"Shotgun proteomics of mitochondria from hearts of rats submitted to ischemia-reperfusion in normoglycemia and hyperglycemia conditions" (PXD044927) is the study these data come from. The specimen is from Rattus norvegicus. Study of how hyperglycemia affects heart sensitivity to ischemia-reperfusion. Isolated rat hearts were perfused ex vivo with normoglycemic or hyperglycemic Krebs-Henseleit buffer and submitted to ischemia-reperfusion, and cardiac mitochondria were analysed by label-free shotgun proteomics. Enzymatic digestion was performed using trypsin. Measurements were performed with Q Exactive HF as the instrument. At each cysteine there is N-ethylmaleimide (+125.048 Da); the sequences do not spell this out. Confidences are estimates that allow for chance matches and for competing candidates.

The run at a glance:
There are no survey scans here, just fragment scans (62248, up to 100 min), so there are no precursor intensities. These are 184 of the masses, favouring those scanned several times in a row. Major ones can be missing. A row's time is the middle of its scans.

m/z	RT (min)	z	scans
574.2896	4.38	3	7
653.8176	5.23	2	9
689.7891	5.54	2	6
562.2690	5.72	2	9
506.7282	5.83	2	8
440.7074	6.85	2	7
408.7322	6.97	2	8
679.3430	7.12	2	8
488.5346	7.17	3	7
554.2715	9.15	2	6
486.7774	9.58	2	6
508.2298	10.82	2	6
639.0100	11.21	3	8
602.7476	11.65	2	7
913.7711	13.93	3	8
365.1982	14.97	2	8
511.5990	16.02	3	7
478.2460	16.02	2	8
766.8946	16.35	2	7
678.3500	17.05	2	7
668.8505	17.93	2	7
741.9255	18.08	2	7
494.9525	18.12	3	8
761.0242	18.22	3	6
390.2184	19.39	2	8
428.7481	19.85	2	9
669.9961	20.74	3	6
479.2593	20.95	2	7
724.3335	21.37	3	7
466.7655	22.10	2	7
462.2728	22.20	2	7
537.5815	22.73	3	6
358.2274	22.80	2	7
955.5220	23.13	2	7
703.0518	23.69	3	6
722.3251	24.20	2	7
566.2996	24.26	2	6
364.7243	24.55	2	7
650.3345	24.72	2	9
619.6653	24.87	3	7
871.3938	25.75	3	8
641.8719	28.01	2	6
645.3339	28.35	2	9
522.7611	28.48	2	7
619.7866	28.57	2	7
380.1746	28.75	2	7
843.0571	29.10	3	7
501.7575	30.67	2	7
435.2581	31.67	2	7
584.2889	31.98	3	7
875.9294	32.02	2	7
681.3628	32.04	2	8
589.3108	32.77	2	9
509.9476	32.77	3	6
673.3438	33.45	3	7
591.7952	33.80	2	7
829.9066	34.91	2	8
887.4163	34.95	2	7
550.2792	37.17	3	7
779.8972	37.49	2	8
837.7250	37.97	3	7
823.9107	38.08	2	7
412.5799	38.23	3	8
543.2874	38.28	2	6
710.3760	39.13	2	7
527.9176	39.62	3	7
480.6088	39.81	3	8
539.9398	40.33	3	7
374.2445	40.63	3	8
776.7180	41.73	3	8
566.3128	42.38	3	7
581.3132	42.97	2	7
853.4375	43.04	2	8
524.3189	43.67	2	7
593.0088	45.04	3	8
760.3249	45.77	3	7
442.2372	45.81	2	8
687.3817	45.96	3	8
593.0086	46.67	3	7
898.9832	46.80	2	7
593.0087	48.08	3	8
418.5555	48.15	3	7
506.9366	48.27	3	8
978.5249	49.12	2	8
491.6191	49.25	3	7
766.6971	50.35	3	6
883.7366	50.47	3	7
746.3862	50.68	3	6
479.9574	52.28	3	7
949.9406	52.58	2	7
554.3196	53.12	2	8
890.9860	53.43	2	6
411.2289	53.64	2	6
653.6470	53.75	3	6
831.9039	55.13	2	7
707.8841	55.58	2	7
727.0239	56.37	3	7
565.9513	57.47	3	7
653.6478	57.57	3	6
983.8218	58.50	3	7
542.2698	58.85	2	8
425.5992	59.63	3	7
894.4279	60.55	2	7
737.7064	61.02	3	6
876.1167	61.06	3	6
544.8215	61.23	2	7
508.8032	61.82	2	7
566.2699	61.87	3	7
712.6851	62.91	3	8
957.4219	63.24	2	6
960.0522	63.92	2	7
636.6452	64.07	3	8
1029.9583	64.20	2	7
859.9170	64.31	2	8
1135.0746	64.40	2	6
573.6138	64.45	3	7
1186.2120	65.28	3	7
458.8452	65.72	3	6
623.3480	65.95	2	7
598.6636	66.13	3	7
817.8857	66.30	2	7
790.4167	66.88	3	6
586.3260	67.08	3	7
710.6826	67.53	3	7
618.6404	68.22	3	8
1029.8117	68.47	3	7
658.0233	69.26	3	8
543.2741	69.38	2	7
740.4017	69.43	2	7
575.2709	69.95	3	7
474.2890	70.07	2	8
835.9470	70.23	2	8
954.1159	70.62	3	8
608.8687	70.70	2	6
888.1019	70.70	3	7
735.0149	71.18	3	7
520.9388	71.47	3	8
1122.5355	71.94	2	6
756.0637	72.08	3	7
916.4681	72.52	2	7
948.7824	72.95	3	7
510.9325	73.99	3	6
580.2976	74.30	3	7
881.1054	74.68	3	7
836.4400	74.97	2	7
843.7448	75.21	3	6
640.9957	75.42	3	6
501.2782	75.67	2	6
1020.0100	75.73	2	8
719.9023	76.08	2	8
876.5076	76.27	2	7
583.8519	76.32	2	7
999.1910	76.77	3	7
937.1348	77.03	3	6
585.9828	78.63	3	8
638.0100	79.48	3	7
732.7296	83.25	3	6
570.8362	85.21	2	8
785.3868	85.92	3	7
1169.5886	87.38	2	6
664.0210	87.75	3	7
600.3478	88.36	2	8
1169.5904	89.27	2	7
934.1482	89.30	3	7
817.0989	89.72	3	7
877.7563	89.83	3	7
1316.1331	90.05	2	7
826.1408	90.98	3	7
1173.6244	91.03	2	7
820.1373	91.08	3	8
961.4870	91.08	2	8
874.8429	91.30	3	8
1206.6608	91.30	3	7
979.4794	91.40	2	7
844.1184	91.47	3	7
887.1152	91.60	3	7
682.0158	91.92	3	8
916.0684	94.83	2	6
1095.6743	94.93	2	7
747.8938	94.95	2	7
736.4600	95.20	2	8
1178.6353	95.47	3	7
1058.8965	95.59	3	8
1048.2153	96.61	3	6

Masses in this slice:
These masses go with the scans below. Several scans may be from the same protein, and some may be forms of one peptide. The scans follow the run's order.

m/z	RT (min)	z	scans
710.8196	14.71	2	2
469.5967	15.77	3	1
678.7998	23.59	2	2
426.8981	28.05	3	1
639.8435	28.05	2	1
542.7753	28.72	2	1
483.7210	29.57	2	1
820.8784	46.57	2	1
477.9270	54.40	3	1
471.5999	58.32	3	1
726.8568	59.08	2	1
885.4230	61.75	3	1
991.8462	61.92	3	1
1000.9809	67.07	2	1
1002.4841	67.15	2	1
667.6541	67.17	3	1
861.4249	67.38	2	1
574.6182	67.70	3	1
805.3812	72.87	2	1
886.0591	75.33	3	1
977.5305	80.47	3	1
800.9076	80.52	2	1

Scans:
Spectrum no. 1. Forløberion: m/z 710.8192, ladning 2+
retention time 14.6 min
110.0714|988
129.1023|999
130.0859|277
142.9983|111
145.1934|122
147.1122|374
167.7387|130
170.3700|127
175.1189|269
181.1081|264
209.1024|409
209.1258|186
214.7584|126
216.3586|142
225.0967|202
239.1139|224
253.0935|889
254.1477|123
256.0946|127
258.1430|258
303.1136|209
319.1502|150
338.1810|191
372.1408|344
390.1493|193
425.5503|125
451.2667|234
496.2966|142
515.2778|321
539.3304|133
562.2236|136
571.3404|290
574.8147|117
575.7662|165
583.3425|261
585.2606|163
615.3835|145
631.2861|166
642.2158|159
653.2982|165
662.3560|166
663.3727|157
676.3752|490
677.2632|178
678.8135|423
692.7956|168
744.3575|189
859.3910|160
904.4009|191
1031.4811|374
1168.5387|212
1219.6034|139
Explained peaks: 147.1122 [y1]; 631.2861 [y4]; 744.3575 [y5]; 859.3910 [y6]; 1031.4811 [y8]; 1168.5387 [y9]; 653.2982 [y10++]; 253.0935 [b2]; 390.1493 [b3]; 677.2632 [b6]; 129.1023 [y1-H2O]; 130.0859 [y1-NH3]; 258.1430 [y2-NH3]; 575.7662 [y9-H2O++]; 372.1408 [b3-H2O]; 225.0967 [a2]; 110.0714 [H immonium]
Proposed peptides:
#1 DHHTADLCQQK [0.99]
Protein: Protein-glutamine gamma-glutamyltransferase 2 (Tgm2, Q9WVJ6)

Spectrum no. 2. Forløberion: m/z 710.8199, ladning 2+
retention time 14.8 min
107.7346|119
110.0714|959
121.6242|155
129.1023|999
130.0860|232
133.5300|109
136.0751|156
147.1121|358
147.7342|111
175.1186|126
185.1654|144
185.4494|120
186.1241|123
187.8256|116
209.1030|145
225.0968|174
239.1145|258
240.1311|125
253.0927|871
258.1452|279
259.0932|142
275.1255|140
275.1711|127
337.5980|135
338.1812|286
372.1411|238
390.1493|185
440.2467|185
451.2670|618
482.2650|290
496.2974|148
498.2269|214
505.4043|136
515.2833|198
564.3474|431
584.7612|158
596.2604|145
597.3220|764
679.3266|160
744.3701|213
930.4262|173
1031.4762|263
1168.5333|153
Same precursor as scan 1 and at about the same time. Recurring here: scan 1's b2, b3, y1, y5, y8 and y9.
Explained peaks: 147.1121 [y1]; 275.1711 [y2]; 744.3701 [y5]; 930.4262 [y7]; 1031.4762 [y8]; 1168.5333 [y9]; 584.7612 [y9++]; 253.0927 [b2]; 390.1493 [b3]; 129.1023 [y1-H2O]; 130.0860 [y1-NH3]; 258.1452 [y2-NH3]; 372.1411 [b3-H2O]; 225.0968 [a2]; 110.0714 [H immonium]
Proposed peptides:
#1 DHHTADLCQQK [0.99]
Protein: Protein-glutamine gamma-glutamyltransferase 2 (Tgm2, Q9WVJ6)

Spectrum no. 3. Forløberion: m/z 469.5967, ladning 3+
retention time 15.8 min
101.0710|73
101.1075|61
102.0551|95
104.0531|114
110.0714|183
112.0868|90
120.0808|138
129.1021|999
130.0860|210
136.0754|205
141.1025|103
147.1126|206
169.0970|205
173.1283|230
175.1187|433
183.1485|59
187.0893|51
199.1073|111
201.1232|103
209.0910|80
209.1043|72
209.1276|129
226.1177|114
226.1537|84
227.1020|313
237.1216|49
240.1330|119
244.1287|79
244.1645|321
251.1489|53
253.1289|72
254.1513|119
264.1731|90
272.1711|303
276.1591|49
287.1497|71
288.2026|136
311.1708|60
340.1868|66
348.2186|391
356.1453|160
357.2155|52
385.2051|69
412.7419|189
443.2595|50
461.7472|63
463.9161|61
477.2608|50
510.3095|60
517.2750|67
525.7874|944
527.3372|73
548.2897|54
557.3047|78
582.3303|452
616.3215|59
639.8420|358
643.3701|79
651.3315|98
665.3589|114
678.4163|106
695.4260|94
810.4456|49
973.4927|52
Explained peaks: 175.1187 [y1]; 527.3372 [y4]; 264.1731 [y4++]; 695.4260 [y6]; 348.2186 [y6++]; 412.7419 [y7++]; 477.2608 [y8++]; 525.7874 [y9++]; 582.3303 [y10++]; 639.8420 [y11++]; 244.1287 [b2]; 357.2155 [b3]; 510.3095 [y4-NH3]; 517.2750 [y9-NH3++]; 226.1177 [b2-H2O]; 227.1020 [b2-NH3]; 340.1868 [b3-NH3]; 101.1075 [a1]; 463.9161 [p-NH3+++]; 141.1025 [internal PA-CO]; 169.0970 [internal PA]; 356.1453 [internal PEE]; 102.0551 [E immonium]; 112.0868 [R-NH3 immonium]
Proposed peptides:
#1 KDLPEEPAPVRR [0.99]
Protein: Leucine-rich PPR motif-containing protein, mitochondrial (Lrpprc, Q5SGE0)

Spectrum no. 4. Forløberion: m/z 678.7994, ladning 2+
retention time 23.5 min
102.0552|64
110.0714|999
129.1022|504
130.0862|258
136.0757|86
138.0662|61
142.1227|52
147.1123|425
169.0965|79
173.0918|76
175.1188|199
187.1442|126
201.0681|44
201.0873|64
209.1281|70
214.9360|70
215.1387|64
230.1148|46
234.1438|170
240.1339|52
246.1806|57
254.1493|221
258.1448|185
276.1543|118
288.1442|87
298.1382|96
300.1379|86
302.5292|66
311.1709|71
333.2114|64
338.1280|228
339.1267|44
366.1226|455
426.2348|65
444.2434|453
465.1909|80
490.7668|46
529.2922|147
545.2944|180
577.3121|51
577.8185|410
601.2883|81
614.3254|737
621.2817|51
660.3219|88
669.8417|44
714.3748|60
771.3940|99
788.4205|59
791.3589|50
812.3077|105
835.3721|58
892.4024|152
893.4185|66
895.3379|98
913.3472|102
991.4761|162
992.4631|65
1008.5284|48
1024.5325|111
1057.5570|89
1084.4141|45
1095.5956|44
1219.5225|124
Explained peaks: 147.1123 [y1]; 276.1543 [y2]; 444.2434 [y4]; 545.2944 [y5]; 660.3219 [y6]; 791.3589 [y7]; 892.4024 [y8]; 991.4761 [y9]; 1219.5225 [y10]; 366.1226 [b2]; 465.1909 [b3]; 812.3077 [b6]; 913.3472 [b7]; 129.1022 [y1-H2O]; 130.0862 [y1-NH3]; 258.1448 [y2-H2O]; 426.2348 [y4-H2O]; 895.3379 [b7-H2O]; 338.1280 [a2]; 169.0965 [internal PA]; 173.0918 [internal AE-CO]; 201.0873 [internal AE]; 298.1382 [internal PAE]; 102.0552 [E immonium]; 110.0714 [H immonium]
Proposed peptides:
#1 HCVTMDTPAEK [0.99]
Protein: Leucine-rich PPR motif-containing protein, mitochondrial (Lrpprc, Q5SGE0)

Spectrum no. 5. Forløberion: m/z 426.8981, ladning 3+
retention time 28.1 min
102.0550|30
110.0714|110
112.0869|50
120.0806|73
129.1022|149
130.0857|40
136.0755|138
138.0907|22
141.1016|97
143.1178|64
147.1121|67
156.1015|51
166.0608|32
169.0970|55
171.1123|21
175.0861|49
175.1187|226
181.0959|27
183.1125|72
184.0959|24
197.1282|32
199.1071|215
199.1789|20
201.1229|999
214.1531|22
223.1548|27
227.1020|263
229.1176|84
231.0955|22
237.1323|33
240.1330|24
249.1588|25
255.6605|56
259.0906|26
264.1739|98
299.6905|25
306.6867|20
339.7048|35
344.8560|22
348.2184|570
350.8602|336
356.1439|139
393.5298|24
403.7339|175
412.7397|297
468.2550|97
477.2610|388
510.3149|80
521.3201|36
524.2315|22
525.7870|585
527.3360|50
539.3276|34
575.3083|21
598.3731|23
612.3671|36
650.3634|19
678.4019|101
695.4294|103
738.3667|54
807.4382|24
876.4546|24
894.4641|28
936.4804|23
Against scan 3, the neutral mass is about 128.10 Da lighter. Shared peaks include scan 3's y1, y4, y4++, y6, y6++, y7++, y8++ and y9++. Moved by the same mass: that scan's b3 to 229.1176 (b2 here).
Explained peaks: 175.1187 [y1]; 527.3360 [y4]; 264.1739 [y4++]; 598.3731 [y5]; 299.6905 [y5++]; 695.4294 [y6]; 348.2184 [y6++]; 412.7397 [y7++]; 477.2610 [y8++]; 525.7870 [y9++]; 350.8602 [y9+++]; 229.1176 [b2]; 510.3149 [y4-NH3]; 255.6605 [y4-NH3++]; 678.4019 [y6-NH3]; 339.7048 [y6-NH3++]; 807.4382 [y7-NH3]; 403.7339 [y7-H2O++]; 936.4804 [y8-NH3]; 468.2550 [y8-H2O++]; 201.1229 [a2]; 141.1016 [internal PA-CO]; 169.0970 [internal PA]; 197.1282 [internal PV]; 199.1071 [internal PE-CO]; 227.1020 [internal PE]; 231.0955 [internal EE-CO]; 259.0906 [internal EE]; 356.1439 [internal PEE]; 521.3201 [internal PAPVR]; 524.2315 [internal PEEPA]; 102.0550 [E immonium]; 112.0869 [R-NH3 immonium]
Proposed peptides:
#1 DLPEEPAPVRR [0.99]
Protein: Leucine-rich PPR motif-containing protein, mitochondrial (Lrpprc, Q5SGE0)

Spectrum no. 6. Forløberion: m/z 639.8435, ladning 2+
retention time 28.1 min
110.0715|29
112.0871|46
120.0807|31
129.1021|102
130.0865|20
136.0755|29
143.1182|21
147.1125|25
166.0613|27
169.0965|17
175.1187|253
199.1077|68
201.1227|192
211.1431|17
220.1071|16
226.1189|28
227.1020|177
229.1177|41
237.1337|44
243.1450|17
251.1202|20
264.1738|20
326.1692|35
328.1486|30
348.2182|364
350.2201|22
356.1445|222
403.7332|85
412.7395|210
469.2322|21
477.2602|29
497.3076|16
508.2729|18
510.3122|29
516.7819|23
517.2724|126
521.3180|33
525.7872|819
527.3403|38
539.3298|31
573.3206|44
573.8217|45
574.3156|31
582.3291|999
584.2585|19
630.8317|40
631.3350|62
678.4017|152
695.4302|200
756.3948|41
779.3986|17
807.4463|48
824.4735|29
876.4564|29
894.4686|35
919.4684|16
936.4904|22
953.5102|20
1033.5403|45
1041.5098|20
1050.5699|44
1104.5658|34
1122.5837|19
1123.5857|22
The same neutral mass as scan 5, in a different charge state and at about the same time. Recurring here: that scan's b2, y1, y4, y6, y6++, y7++, y8++ and y9++.
Explained peaks: 175.1187 [y1]; 527.3403 [y4]; 695.4302 [y6]; 348.2182 [y6++]; 824.4735 [y7]; 412.7395 [y7++]; 953.5102 [y8]; 477.2602 [y8++]; 1050.5699 [y9]; 525.7872 [y9++]; 582.3291 [y10++]; 229.1177 [b2]; 326.1692 [b3]; 584.2585 [b5]; 1104.5658 [b10]; 510.3122 [y4-NH3]; 678.4017 [y6-NH3]; 807.4463 [y7-NH3]; 403.7332 [y7-H2O++]; 936.4904 [y8-NH3]; 1033.5403 [y9-NH3]; 516.7819 [y9-H2O++]; 517.2724 [y9-NH3++]; 573.3206 [y10-H2O++]; 573.8217 [y10-NH3++]; 201.1227 [a2]; 630.8317 [p-H2O++]; 631.3350 [p-NH3++]; 169.0965 [internal PA]; 199.1077 [internal PE-CO]; 211.1431 [internal LP]; 227.1020 [internal PE]; 356.1445 [internal PEE]; 469.2322 [internal LPEE]; 521.3180 [internal PAPVR]; 112.0871 [R-NH3 immonium]
Proposed peptides:
#1 DLPEEPAPVRR [0.99]
Protein: Leucine-rich PPR motif-containing protein, mitochondrial (Lrpprc, Q5SGE0)

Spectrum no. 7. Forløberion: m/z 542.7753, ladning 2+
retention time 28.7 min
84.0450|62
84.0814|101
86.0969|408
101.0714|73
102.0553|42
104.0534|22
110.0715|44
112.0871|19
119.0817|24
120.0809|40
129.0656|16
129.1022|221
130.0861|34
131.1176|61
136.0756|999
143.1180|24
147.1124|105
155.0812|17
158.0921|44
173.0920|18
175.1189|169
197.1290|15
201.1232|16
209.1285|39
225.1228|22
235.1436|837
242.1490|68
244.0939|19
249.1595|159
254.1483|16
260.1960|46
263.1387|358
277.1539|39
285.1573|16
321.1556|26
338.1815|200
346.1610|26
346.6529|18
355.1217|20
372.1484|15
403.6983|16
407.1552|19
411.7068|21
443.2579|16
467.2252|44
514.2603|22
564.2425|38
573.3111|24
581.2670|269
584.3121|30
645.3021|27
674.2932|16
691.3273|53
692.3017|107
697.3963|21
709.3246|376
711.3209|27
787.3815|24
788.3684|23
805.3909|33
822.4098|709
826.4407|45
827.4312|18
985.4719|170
Explained peaks: 175.1189 [y1]; 338.1815 [y2]; 467.2252 [y3]; 581.2670 [y4]; 709.3246 [y5]; 822.4098 [y6]; 411.7068 [y6++]; 985.4719 [y7]; 263.1387 [b2]; 158.0921 [y1-NH3]; 321.1556 [y2-NH3]; 564.2425 [y4-NH3]; 692.3017 [y5-NH3]; 346.1610 [y5-H2O++]; 346.6529 [y5-NH3++]; 235.1436 [a2]; 242.1490 [internal LQ]; 244.0939 [internal NE]; 249.1595 [internal YL-CO]; 277.1539 [internal YL]; 372.1484 [internal QNE]; 407.1552 [internal NEY]; 84.0450 [E-H2O immonium]; 86.0969 [L/I immonium]; 101.0714 [Q immonium]; 102.0553 [E immonium]; 112.0871 [R-NH3 immonium]; 136.0756 [Y immonium]
Proposed peptides:
#1 VYLQNEYR [0.99]
Protein: Leucine-rich PPR motif-containing protein, mitochondrial (Lrpprc, Q5SGE0)

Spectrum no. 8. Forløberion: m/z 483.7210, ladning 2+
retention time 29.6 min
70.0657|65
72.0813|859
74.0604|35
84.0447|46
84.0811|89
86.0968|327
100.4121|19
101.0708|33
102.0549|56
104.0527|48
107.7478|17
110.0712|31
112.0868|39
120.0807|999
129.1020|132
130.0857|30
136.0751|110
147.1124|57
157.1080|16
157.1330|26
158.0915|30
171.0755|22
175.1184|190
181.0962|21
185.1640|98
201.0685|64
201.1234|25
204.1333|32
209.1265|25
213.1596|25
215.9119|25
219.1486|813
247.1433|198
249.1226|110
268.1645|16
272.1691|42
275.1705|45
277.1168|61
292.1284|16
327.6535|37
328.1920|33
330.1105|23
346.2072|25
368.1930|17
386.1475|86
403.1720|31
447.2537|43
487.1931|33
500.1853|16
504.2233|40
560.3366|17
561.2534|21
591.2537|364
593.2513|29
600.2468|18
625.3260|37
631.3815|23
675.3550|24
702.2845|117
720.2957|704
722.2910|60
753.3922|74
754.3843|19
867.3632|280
Explained peaks: 175.1184 [y1]; 403.1720 [y2]; 504.2233 [y3]; 591.2537 [y4]; 720.2957 [y5]; 867.3632 [y6]; 247.1433 [b2]; 157.1080 [y1-H2O]; 158.0915 [y1-NH3]; 386.1475 [y2-NH3]; 487.1931 [y3-NH3]; 702.2845 [y5-H2O]; 219.1486 [a2]; 249.1226 [internal FE-CO]; 277.1168 [internal FE]; 330.1105 [internal TC]; 72.0813 [V immonium]; 74.0604 [T immonium]; 84.0447 [E-H2O immonium]; 102.0549 [E immonium]; 112.0868 [R-NH3 immonium]; 120.0807 [F immonium]
Proposed peptides:
#1 VFESTCR [0.99]
Protein: Leucine-rich PPR motif-containing protein, mitochondrial (Lrpprc, Q5SGE0)
Apparently also in the isolation window: QMKNDMAALTAAGK (3+, m/z 483.91): 147.1124 [y1]; 204.1333 [y2]; 275.1705 [y3]; 346.2072 [y4]; 447.2537 [y5]; 560.3366 [y6]

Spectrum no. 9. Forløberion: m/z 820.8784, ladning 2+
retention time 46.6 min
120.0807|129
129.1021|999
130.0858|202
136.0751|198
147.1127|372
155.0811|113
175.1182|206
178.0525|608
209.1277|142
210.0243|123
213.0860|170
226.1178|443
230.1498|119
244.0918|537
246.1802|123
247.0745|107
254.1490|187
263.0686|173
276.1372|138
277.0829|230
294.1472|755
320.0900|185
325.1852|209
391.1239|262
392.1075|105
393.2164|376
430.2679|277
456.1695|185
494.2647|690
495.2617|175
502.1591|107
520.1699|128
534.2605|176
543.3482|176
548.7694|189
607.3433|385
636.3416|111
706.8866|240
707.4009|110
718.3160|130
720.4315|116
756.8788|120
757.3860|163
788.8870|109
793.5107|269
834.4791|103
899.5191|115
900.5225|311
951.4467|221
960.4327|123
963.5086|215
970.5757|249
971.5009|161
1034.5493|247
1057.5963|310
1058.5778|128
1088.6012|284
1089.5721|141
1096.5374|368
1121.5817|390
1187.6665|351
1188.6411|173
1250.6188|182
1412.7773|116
Explained peaks: 147.1127 [y1]; 294.1472 [y2]; 393.2164 [y3]; 494.2647 [y4]; 607.3433 [y5]; 720.4315 [y6]; 834.4791 [y7]; 963.5086 [y8]; 1034.5493 [y9]; 1121.5817 [y10]; 1250.6188 [y11]; 244.0918 [b3]; 391.1239 [b4]; 520.1699 [b5]; 129.1021 [y1-H2O]; 130.0858 [y1-NH3]; 230.1498 [y2-CH4SO]; 276.1372 [y2-H2O]; 430.2679 [y4-CH4SO]; 543.3482 [y5-CH4SO]; 899.5191 [y8-CH4SO]; 456.1695 [b5-CH4SO]; 502.1591 [b5-H2O]; 320.0900 [internal GDM(ox)]; 392.1075 [internal DM(ox)E]
Proposed peptides:
#1 AGDM(ox)ESAENILTVM(ox)K [0.99]
Protein: Leucine-rich PPR motif-containing protein, mitochondrial (Lrpprc, Q5SGE0)

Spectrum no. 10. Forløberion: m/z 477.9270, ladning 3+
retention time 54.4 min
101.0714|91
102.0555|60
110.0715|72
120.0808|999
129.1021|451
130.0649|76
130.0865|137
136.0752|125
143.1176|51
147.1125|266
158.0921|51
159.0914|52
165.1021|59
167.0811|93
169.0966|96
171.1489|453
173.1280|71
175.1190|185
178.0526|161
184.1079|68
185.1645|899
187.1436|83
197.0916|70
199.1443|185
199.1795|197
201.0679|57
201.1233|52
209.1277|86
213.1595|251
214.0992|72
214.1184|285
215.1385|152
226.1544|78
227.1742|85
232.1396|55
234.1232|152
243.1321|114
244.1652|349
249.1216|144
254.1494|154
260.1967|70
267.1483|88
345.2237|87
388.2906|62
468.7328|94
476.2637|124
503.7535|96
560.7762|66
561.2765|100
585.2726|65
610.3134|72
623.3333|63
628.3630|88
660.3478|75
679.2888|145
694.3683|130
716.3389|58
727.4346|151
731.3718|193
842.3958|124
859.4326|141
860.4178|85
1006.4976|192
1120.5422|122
Explained peaks: 147.1125 [y1]; 260.1967 [y2]; 388.2906 [y3]; 731.3718 [y5]; 859.4326 [y6]; 1006.4976 [y7]; 503.7535 [y7++]; 1120.5422 [y8]; 560.7762 [y8++]; 610.3134 [y9++]; 213.1595 [b2]; 129.1021 [y1-H2O]; 130.0865 [y1-NH3]; 185.1645 [a2]; 585.2726 [internal CDKL]; 101.0714 [Q immonium]; 120.0808 [F immonium]
Proposed peptides:
#1 LVVNFQCDKLK [0.99]
Protein: Protein-glutamine gamma-glutamyltransferase 2 (Tgm2, Q9WVJ6)

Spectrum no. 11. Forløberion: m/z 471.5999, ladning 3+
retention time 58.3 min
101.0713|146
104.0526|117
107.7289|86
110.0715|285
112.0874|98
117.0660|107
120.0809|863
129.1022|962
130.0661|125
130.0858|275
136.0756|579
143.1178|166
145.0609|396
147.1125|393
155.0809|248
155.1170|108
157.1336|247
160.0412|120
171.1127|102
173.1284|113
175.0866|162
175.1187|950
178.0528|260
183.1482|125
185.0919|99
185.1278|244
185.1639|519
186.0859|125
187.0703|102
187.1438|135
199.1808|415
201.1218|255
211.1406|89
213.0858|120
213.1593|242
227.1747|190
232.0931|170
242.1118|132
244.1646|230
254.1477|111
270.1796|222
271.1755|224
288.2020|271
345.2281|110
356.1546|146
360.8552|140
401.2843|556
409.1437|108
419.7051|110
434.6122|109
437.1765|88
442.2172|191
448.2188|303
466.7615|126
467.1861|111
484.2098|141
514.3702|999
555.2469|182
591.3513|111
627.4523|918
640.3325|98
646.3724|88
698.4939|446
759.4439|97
Explained peaks: 175.1187 [y1]; 288.2020 [y2]; 401.2843 [y3]; 514.3702 [y4]; 627.4523 [y5]; 698.4939 [y6]; 591.3513 [y11++]; 145.0609 [b2]; 232.0931 [b3]; 271.1755 [y2-NH3]; 117.0660 [a2]; 242.1118 [internal GSP]; 356.1546 [internal PGSN]; 555.2469 [internal PGSNQA]; 101.0713 [Q immonium]; 112.0874 [R-NH3 immonium]
Proposed peptides:
#1 SGSPGSNQALLLLR [0.99]
Protein: Leucine-rich PPR motif-containing protein, mitochondrial (Lrpprc, Q5SGE0)

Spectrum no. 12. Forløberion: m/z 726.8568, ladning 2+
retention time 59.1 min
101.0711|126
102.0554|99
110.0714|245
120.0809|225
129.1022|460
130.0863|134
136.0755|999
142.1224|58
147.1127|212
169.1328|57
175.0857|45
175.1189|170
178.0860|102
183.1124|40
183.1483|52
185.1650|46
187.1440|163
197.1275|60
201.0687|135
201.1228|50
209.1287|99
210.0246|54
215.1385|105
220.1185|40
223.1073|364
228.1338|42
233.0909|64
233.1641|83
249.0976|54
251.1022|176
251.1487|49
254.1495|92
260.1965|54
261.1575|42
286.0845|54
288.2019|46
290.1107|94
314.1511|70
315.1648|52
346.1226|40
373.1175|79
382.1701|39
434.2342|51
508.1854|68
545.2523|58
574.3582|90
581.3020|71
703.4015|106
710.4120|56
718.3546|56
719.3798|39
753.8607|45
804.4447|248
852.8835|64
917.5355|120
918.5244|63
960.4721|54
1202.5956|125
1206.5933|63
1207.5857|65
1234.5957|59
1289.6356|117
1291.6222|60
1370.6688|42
Explained peaks: 147.1127 [y1]; 260.1965 [y2]; 574.3582 [y5]; 703.4015 [y6]; 804.4447 [y7]; 917.5355 [y8]; 1202.5956 [y10]; 1289.6356 [y11]; 251.1022 [b2]; 129.1022 [y1-H2O]; 130.0863 [y1-NH3]; 233.0909 [b2-H2O]; 290.1107 [b3-H2O]; 223.1073 [a2]; 187.1440 [internal LT-CO]; 197.1275 [internal LT-H2O]; 215.1385 [internal LT]; 228.1338 [internal NL]; 286.0845 [internal GC]; 315.1648 [internal SNL]; 373.1175 [internal SGC]; 102.0554 [E immonium]; 136.0755 [Y immonium]
Proposed peptides:
#1 YSGCLTESNLIK [0.99]
Protein: Protein-glutamine gamma-glutamyltransferase 2 (Tgm2, Q9WVJ6)

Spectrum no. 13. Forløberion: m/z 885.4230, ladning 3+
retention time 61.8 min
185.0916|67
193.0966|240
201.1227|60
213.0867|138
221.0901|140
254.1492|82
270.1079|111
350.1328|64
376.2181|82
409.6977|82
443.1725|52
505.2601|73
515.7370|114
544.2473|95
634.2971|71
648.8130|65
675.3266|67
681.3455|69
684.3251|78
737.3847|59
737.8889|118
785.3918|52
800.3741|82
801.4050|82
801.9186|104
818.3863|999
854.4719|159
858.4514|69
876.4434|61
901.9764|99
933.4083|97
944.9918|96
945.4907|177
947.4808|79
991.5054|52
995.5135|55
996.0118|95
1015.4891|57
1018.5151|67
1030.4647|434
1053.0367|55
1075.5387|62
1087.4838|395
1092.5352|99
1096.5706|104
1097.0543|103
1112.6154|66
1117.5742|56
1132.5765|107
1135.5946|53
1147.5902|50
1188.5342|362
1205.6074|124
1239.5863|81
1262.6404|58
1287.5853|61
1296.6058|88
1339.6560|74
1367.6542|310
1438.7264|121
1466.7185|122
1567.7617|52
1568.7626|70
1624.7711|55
Explained peaks: 376.2181 [y4]; 505.2601 [y5]; 634.2971 [y6]; 818.3863 [y8]; 409.6977 [y8++]; 933.4083 [y9]; 1030.4647 [y10]; 515.7370 [y10++]; 1087.4838 [y11]; 544.2473 [y11++]; 1188.5342 [y12]; 1287.5853 [y13]; 221.0901 [b2]; 350.1328 [b3]; 1092.5352 [b10]; 1239.5863 [b11]; 1296.6058 [b12]; 648.8130 [b12++]; 1367.6542 [b13]; 684.3251 [b13++]; 1466.7185 [b14]; 1567.7617 [b15]; 1624.7711 [b16]; 800.3741 [y8-H2O]; 1015.4891 [y20-H2O++]; 675.3266 [b13-H2O++]; 193.0966 [a2]; 1339.6560 [a13]; 1438.7264 [a14]; 185.0916 [internal PS]; 201.1227 [internal VT]; 213.0867 [internal PD]; 270.1079 [internal GPD]; 443.1725 [internal PSEE]; 1568.7626 [b15 13C]
Proposed peptides:
#1 GYEASVDRLTFGAVTGPDPSEEAGTK [0.99]
Protein: Protein-glutamine gamma-glutamyltransferase 2 (Tgm2, Q9WVJ6)

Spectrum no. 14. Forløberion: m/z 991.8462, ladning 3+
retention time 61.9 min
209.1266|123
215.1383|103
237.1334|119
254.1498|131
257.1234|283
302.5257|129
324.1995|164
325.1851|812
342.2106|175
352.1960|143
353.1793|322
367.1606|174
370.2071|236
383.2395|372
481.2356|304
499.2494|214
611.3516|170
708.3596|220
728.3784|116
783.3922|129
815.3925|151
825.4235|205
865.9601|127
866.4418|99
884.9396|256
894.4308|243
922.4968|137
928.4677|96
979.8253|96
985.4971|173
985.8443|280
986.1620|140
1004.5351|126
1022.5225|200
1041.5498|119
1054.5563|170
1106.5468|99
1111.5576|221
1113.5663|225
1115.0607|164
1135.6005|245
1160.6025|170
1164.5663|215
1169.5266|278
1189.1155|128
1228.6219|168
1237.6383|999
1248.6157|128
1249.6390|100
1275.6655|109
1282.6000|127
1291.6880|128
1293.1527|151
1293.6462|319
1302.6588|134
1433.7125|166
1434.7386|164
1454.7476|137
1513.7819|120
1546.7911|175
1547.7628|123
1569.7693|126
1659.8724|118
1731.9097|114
Explained peaks: 383.2395 [y3]; 611.3516 [y5]; 783.3922 [y7]; 1111.5576 [y10]; 1248.6157 [y11]; 1433.7125 [y13]; 1546.7911 [y14]; 1659.8724 [y15]; 865.9601 [y16++]; 922.4968 [y17++]; 1054.5563 [y19++]; 1160.6025 [y21++]; 1189.1155 [y22++]; 1237.6383 [y23++]; 257.1234 [b3]; 370.2071 [b4]; 499.2494 [b5]; 708.3596 [y6-H2O]; 1022.5225 [y9-H2O]; 1302.6588 [y12-NH3]; 1228.6219 [y23-H2O++]; 1293.1527 [y24-H2O++]; 1293.6462 [y24-NH3++]; 352.1960 [b4-H2O]; 353.1793 [b4-NH3]; 481.2356 [b5-H2O]; 1115.0607 [b22-H2O++]; 342.2106 [a4]; 985.4971 [p-H2O+++]; 985.8443 [p-NH3+++]; 237.1334 [internal HV]; 367.1606 [internal PGPD]
Proposed peptides:
#1 QAGIEPGPDTYLALLNAHAEKGDIDHVK at M+1 [0.99]
Protein: Leucine-rich PPR motif-containing protein, mitochondrial (Lrpprc, Q5SGE0)

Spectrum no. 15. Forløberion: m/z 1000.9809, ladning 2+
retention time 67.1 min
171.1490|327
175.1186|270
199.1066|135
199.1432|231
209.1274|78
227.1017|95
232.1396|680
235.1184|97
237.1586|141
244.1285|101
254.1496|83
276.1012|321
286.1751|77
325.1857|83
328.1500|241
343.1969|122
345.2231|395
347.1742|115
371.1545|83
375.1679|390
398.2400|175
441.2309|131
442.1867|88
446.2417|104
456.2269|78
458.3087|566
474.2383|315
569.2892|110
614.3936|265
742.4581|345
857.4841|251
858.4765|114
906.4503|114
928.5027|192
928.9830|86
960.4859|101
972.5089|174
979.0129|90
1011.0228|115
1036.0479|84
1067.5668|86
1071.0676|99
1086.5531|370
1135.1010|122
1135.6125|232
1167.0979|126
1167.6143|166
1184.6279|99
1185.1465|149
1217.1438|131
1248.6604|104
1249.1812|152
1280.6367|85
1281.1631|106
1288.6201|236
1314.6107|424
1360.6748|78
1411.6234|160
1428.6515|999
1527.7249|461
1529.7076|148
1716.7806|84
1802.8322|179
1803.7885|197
Explained peaks: 175.1186 [y1]; 232.1396 [y2]; 345.2231 [y3]; 458.3087 [y4]; 614.3936 [y6]; 742.4581 [y7]; 857.4841 [y8]; 972.5089 [y9]; 1086.5531 [y10]; 1314.6107 [y11]; 1428.6515 [y12]; 1527.7249 [y13]; 1802.8322 [y16]; 199.1432 [b2]; 286.1751 [b3]; 343.1969 [b4]; 474.2383 [b5]; 1411.6234 [y12-NH3]; 325.1857 [b4-H2O]; 456.2269 [b5-H2O]; 171.1490 [a2]; 446.2417 [a5]; 244.1285 [internal VSG]; 276.1012 [internal SGM]; 375.1679 [internal VSGM]; 398.2400 [internal QGVL]
Proposed peptides:
#1 VVSGMVNCNDDQGVLLGR [0.99]
Protein: Protein-glutamine gamma-glutamyltransferase 2 (Tgm2, Q9WVJ6)

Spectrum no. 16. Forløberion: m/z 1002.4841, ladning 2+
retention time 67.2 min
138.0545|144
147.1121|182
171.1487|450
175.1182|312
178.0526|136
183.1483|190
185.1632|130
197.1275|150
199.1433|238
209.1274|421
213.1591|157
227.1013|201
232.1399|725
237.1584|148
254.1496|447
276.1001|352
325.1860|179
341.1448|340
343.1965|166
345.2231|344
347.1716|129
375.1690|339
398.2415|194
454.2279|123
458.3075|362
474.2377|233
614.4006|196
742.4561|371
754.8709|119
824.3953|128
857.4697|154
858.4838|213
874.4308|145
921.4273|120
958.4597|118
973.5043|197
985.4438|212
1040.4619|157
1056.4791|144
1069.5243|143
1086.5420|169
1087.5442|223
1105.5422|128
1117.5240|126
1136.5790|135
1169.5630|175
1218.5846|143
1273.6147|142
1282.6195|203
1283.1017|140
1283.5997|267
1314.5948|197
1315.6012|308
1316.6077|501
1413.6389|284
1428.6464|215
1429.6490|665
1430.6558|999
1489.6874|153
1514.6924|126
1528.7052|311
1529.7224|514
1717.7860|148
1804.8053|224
Explained peaks: 175.1182 [y1]; 232.1399 [y2]; 345.2231 [y3]; 458.3075 [y4]; 614.4006 [y6]; 742.4561 [y7]; 1086.5420 [y10]; 1314.5948 [y11]; 1428.6464 [y12]; 199.1433 [b2]; 343.1965 [b4]; 474.2377 [b5]; 1069.5243 [y10-NH3]; 325.1860 [b4-H2O]; 171.1487 [a2]; 276.1001 [internal SGM]; 375.1690 [internal VSGM]; 398.2415 [internal QGVL]; 1087.5442 [y10 13C]; 1315.6012 [y11 13C]; 1316.6077 [y11 13C2]; 1429.6490 [y12 13C]; 1430.6558 [y12 13C2]
Proposed peptides:
#1 VVSGMVNCNDDQGVLLGR at M+3 [0.45]
#2 VVSGMVN(deam)CNDDQGVLLGR at M+2 [0.45]
#3 VVSGMVNCN(deam)DDQGVLLGR at M+2 [0.05]
Deamidation and a 13C precursor both add about 1 Da.
Protein: Protein-glutamine gamma-glutamyltransferase 2 (Tgm2, Q9WVJ6)

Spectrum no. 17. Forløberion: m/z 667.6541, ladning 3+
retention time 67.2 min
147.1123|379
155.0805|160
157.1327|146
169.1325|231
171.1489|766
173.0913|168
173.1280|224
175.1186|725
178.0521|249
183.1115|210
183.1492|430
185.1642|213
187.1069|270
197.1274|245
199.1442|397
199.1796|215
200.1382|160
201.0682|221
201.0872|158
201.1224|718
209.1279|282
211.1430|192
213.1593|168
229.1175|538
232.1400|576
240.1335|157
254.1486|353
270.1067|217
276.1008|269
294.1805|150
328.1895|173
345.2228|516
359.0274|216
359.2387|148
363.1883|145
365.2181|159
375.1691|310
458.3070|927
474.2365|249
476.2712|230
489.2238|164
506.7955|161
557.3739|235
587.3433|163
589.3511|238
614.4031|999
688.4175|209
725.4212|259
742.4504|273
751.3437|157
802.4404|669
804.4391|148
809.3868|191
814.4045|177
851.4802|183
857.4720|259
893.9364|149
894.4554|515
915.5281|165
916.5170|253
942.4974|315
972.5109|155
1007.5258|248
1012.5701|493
Same neutral mass as scan 15, at another charge and at about the same time. Recurring here: that scan's y1, y2, y3, y4, y6, y7, y8 and y9.
Explained peaks: 175.1186 [y1]; 232.1400 [y2]; 345.2228 [y3]; 458.3070 [y4]; 557.3739 [y5]; 614.4031 [y6]; 742.4504 [y7]; 857.4720 [y8]; 972.5109 [y9]; 199.1442 [b2]; 474.2365 [b5]; 725.4212 [y7-NH3]; 171.1489 [a2]; 276.1008 [internal SGM]; 375.1691 [internal VSGM]
Proposed peptides:
#1 VVSGMVNCNDDQGVLLGR [0.99]
Protein: Protein-glutamine gamma-glutamyltransferase 2 (Tgm2, Q9WVJ6)

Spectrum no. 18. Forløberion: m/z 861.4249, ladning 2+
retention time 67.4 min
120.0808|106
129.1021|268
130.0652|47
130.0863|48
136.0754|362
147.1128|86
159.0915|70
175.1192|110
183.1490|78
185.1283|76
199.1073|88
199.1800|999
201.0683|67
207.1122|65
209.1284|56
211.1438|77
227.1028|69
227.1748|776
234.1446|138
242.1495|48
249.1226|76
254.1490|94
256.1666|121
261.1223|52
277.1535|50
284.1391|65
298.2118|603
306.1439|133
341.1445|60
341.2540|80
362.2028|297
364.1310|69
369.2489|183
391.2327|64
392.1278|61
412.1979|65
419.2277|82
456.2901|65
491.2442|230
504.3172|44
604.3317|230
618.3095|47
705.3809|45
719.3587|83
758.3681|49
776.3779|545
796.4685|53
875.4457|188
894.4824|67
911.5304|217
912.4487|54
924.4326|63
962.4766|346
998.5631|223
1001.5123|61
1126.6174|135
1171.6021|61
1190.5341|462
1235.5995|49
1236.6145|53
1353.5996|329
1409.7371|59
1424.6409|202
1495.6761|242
Explained peaks: 147.1128 [y1]; 234.1446 [y2]; 362.2028 [y4]; 491.2442 [y5]; 604.3317 [y6]; 719.3587 [y7]; 776.3779 [y8]; 875.4457 [y9]; 962.4766 [y10]; 1190.5341 [y11]; 1353.5996 [y12]; 1424.6409 [y13]; 1495.6761 [y14]; 227.1748 [b2]; 298.2118 [b3]; 369.2489 [b4]; 129.1021 [y1-H2O]; 130.0863 [y1-NH3]; 758.3681 [y8-H2O]; 199.1800 [a2]; 341.2540 [a4]; 185.1283 [internal IA]; 256.1666 [internal IAA]; 306.1439 [internal AAY]; 364.1310 [internal YC-CO]; 392.1278 [internal YC]; 419.2277 [internal IAAY]; 136.0754 [Y immonium]
Proposed peptides:
#1 LIAAYCSVGDIEGASK [0.99]
Protein: Leucine-rich PPR motif-containing protein, mitochondrial (Lrpprc, Q5SGE0)

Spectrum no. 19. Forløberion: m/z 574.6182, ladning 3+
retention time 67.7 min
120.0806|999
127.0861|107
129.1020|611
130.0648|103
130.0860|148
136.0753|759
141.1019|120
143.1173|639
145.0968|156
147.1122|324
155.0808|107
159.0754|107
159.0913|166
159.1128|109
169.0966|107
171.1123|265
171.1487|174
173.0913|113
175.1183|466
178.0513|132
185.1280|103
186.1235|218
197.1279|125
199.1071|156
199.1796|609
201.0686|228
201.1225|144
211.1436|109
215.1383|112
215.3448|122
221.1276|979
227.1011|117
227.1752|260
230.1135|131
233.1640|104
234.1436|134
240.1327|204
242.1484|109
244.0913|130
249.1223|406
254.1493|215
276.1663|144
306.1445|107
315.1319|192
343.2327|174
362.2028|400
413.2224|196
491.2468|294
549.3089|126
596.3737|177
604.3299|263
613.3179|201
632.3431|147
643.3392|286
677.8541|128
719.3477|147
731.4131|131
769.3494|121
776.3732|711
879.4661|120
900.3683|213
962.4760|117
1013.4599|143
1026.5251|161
Same neutral mass as scan 18, at another charge and at about the same time. Shared peaks include that scan's y1, y2, y4, y5, y6, y7, y8 and y10.
Explained peaks: 147.1122 [y1]; 234.1436 [y2]; 362.2028 [y4]; 491.2468 [y5]; 604.3299 [y6]; 719.3477 [y7]; 776.3732 [y8]; 962.4760 [y10]; 227.1752 [b2]; 129.1020 [y1-H2O]; 130.0860 [y1-NH3]; 173.0913 [y4-NH3++]; 199.1796 [a2]; 306.1445 [internal AAY]; 136.0753 [Y immonium]
Proposed peptides:
#1 LIAAYCSVGDIEGASK [0.99]
Protein: Leucine-rich PPR motif-containing protein, mitochondrial (Lrpprc, Q5SGE0)

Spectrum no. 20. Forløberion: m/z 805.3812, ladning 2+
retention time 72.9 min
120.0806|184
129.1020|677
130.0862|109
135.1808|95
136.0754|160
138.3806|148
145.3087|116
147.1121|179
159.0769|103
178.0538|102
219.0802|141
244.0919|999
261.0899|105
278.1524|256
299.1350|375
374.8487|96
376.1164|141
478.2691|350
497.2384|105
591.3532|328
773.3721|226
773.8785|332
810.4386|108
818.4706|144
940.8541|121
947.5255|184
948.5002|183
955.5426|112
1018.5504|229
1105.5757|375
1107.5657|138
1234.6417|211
Explained peaks: 147.1121 [y1]; 278.1524 [y2]; 478.2691 [y4]; 591.3532 [y5]; 818.4706 [y7]; 947.5255 [y8]; 1018.5504 [y9]; 1105.5757 [y10]; 1234.6417 [y11]; 244.0919 [b3]; 129.1020 [y1-H2O]; 130.0862 [y1-NH3]; 159.0769 [internal SA]; 261.0899 [internal ME]; 376.1164 [internal DME]
Proposed peptides:
#1 AGDMESAENILTVMK at M+1 [0.99]
Protein: Leucine-rich PPR motif-containing protein, mitochondrial (Lrpprc, Q5SGE0)

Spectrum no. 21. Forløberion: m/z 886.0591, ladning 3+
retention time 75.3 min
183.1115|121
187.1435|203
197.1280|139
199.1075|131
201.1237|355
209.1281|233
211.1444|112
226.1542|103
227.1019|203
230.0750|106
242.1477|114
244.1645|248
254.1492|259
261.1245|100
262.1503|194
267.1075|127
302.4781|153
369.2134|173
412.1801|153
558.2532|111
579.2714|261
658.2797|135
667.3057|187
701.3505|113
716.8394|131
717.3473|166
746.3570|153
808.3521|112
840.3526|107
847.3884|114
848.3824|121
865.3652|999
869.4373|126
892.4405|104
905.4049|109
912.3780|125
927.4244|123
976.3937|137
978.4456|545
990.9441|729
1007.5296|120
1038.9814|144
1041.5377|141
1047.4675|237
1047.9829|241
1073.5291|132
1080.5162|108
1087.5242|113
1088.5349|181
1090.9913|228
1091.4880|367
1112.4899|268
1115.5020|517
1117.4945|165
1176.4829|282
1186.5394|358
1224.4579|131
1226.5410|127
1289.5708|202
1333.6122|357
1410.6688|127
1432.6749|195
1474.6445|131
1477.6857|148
Explained peaks: 262.1503 [y2]; 579.2714 [y5]; 808.3521 [y7]; 865.3652 [y8]; 978.4456 [y9]; 1115.5020 [y10]; 558.2532 [y10++]; 1186.5394 [y11]; 1333.6122 [y12]; 667.3057 [y12++]; 1432.6749 [y13]; 716.8394 [y13++]; 905.4049 [y16++]; 990.9441 [y18++]; 1047.4675 [y19++]; 1090.9913 [y20++]; 1038.9814 [y19-NH3++]; 412.1801 [b5-CH4SO]; 658.2797 [b7-H2O]; 183.1115 [internal SL-H2O]; 201.1237 [internal SL]; 230.0750 [internal ND]; 717.3473 [y13++ 13C]; 1091.4880 [y20++ 13C]
Proposed peptides:
#1 VGDGM(ox)SLGNDFDVFAHIGNDTSESR [0.99]
Protein: Protein-glutamine gamma-glutamyltransferase 2 (Tgm2, Q9WVJ6)

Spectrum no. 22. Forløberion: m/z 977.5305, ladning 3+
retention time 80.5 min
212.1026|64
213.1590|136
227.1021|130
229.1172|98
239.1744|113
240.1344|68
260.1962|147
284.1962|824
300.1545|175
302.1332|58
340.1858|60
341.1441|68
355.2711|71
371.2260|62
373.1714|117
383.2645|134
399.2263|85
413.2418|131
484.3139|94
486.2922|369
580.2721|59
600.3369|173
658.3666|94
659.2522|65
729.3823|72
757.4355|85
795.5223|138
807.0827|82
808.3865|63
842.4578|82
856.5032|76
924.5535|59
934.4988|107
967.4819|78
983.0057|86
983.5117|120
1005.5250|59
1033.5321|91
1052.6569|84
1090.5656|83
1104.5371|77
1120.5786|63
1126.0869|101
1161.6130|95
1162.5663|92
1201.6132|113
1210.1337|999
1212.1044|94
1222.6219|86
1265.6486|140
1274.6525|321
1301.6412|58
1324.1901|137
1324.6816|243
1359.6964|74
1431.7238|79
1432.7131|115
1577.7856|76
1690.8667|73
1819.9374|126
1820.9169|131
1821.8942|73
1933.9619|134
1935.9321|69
Explained peaks: 260.1962 [y2]; 486.2922 [y4]; 600.3369 [y5]; 729.3823 [y6]; 842.4578 [y7]; 1005.5250 [y8]; 1033.5321 [y17++]; 1090.5656 [y18++]; 1126.0869 [y19++]; 1161.6130 [y20++]; 1210.1337 [y21++]; 1274.6525 [y22++]; 1324.1901 [y23++]; 284.1962 [b3]; 383.2645 [b4]; 371.2260 [y3-H2O]; 1201.6132 [y21-NH3++]; 1265.6486 [y22-H2O++]; 934.4988 [b10-H2O]; 355.2711 [a4]; 212.1026 [internal NP]; 213.1590 [internal LV]; 227.1021 [internal EP]; 229.1172 [internal VE]; 240.1344 [internal PAA]; 340.1858 [internal PEI]; 341.1441 [internal ENP]; 1324.6816 [y23++ 13C]
Proposed peptides:
#1 GLLVEPAANSYLLAERDLYLENPEIK [0.90]
Protein: Protein-glutamine gamma-glutamyltransferase 2 (Tgm2, Q9WVJ6)

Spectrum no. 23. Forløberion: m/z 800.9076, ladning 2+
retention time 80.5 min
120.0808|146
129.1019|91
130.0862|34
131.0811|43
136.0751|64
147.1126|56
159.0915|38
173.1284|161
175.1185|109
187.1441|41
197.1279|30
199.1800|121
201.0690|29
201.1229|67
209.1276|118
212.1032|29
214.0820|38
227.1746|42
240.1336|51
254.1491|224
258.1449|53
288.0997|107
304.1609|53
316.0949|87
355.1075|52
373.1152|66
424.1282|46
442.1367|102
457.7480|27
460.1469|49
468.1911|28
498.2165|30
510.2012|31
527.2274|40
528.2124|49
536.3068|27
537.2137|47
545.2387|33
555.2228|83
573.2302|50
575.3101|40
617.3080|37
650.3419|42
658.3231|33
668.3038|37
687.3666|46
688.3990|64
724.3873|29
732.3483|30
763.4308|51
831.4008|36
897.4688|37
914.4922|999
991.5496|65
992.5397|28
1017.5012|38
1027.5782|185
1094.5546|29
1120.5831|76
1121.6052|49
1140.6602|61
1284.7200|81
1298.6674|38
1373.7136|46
Explained peaks: 175.1185 [y1]; 304.1609 [y2]; 575.3101 [y5]; 688.3990 [y6]; 914.4922 [y8]; 457.7480 [y8++]; 1027.5782 [y9]; 1140.6602 [y10]; 1284.7200 [y12]; 316.0949 [b2]; 373.1152 [b3]; 460.1469 [b4]; 573.2302 [b5]; 897.4688 [y8-NH3]; 355.1075 [b3-H2O]; 442.1367 [b4-H2O]; 555.2228 [b5-H2O]; 668.3038 [b6-H2O]; 288.0997 [a2]; 545.2387 [a5]; 173.1284 [internal SL-CO]; 199.1800 [internal LL-CO]; 201.1229 [internal SL]; 227.1746 [internal LL]; 240.1336 [internal GSL-H2O]; 258.1449 [internal GSL]
Proposed peptides:
#1 SCGSLLPELSLAER at M+1 [0.99]
Protein: Leucine-rich PPR motif-containing protein, mitochondrial (Lrpprc, Q5SGE0)

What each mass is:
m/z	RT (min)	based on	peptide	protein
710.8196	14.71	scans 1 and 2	DHHTADLCQQK	Tgm2
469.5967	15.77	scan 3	KDLPEEPAPVRR	Lrpprc
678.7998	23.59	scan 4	HCVTMDTPAEK	Lrpprc
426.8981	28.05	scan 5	DLPEEPAPVRR	Lrpprc
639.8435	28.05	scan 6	DLPEEPAPVRR	Lrpprc
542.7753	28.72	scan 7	VYLQNEYR	Lrpprc
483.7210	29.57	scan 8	VFESTCR	Lrpprc
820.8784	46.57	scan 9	AGDM(ox)ESAENILTVM(ox)K	Lrpprc
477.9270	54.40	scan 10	LVVNFQCDKLK	Tgm2
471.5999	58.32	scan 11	SGSPGSNQALLLLR	Lrpprc
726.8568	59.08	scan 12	YSGCLTESNLIK	Tgm2
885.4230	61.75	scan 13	GYEASVDRLTFGAVTGPDPSEEAGTK	Tgm2
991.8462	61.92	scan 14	QAGIEPGPDTYLALLNAHAEKGDIDHVK at M+1	Lrpprc
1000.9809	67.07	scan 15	VVSGMVNCNDDQGVLLGR	Tgm2
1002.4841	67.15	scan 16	VVSGMVNCNDDQGVLLGR at M+3 (uncertain)	Tgm2
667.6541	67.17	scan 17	VVSGMVNCNDDQGVLLGR	Tgm2
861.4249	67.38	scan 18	LIAAYCSVGDIEGASK	Lrpprc
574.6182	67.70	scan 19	LIAAYCSVGDIEGASK	Lrpprc
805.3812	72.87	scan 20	AGDMESAENILTVMK at M+1	Lrpprc
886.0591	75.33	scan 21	VGDGM(ox)SLGNDFDVFAHIGNDTSESR	Tgm2
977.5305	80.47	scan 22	GLLVEPAANSYLLAERDLYLENPEIK	Tgm2
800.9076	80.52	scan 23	SCGSLLPELSLAER at M+1	Lrpprc

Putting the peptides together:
- Scans 1, 2, 10, 12, 13, 15, 16, 17, 21 and 22: 7 peptides of Protein-glutamine gamma-glutamyltransferase 2 (Tgm2, Q9WVJ6). These scans cover residues 20-30, 49-74, 223-240, 479-503, 550-561, 564-589 and 663-673 of its 686 residues.
- Scans 3, 4, 5, 6, 7, 8, 9, 11, 14, 18, 19, 20 and 23: 10 peptides of Leucine-rich PPR motif-containing protein, mitochondrial (Lrpprc, Q5SGE0). These scans cover residues 66-77, 107-141, 170-177, 202-217, 244-286 and 378-388 of its 1392 residues.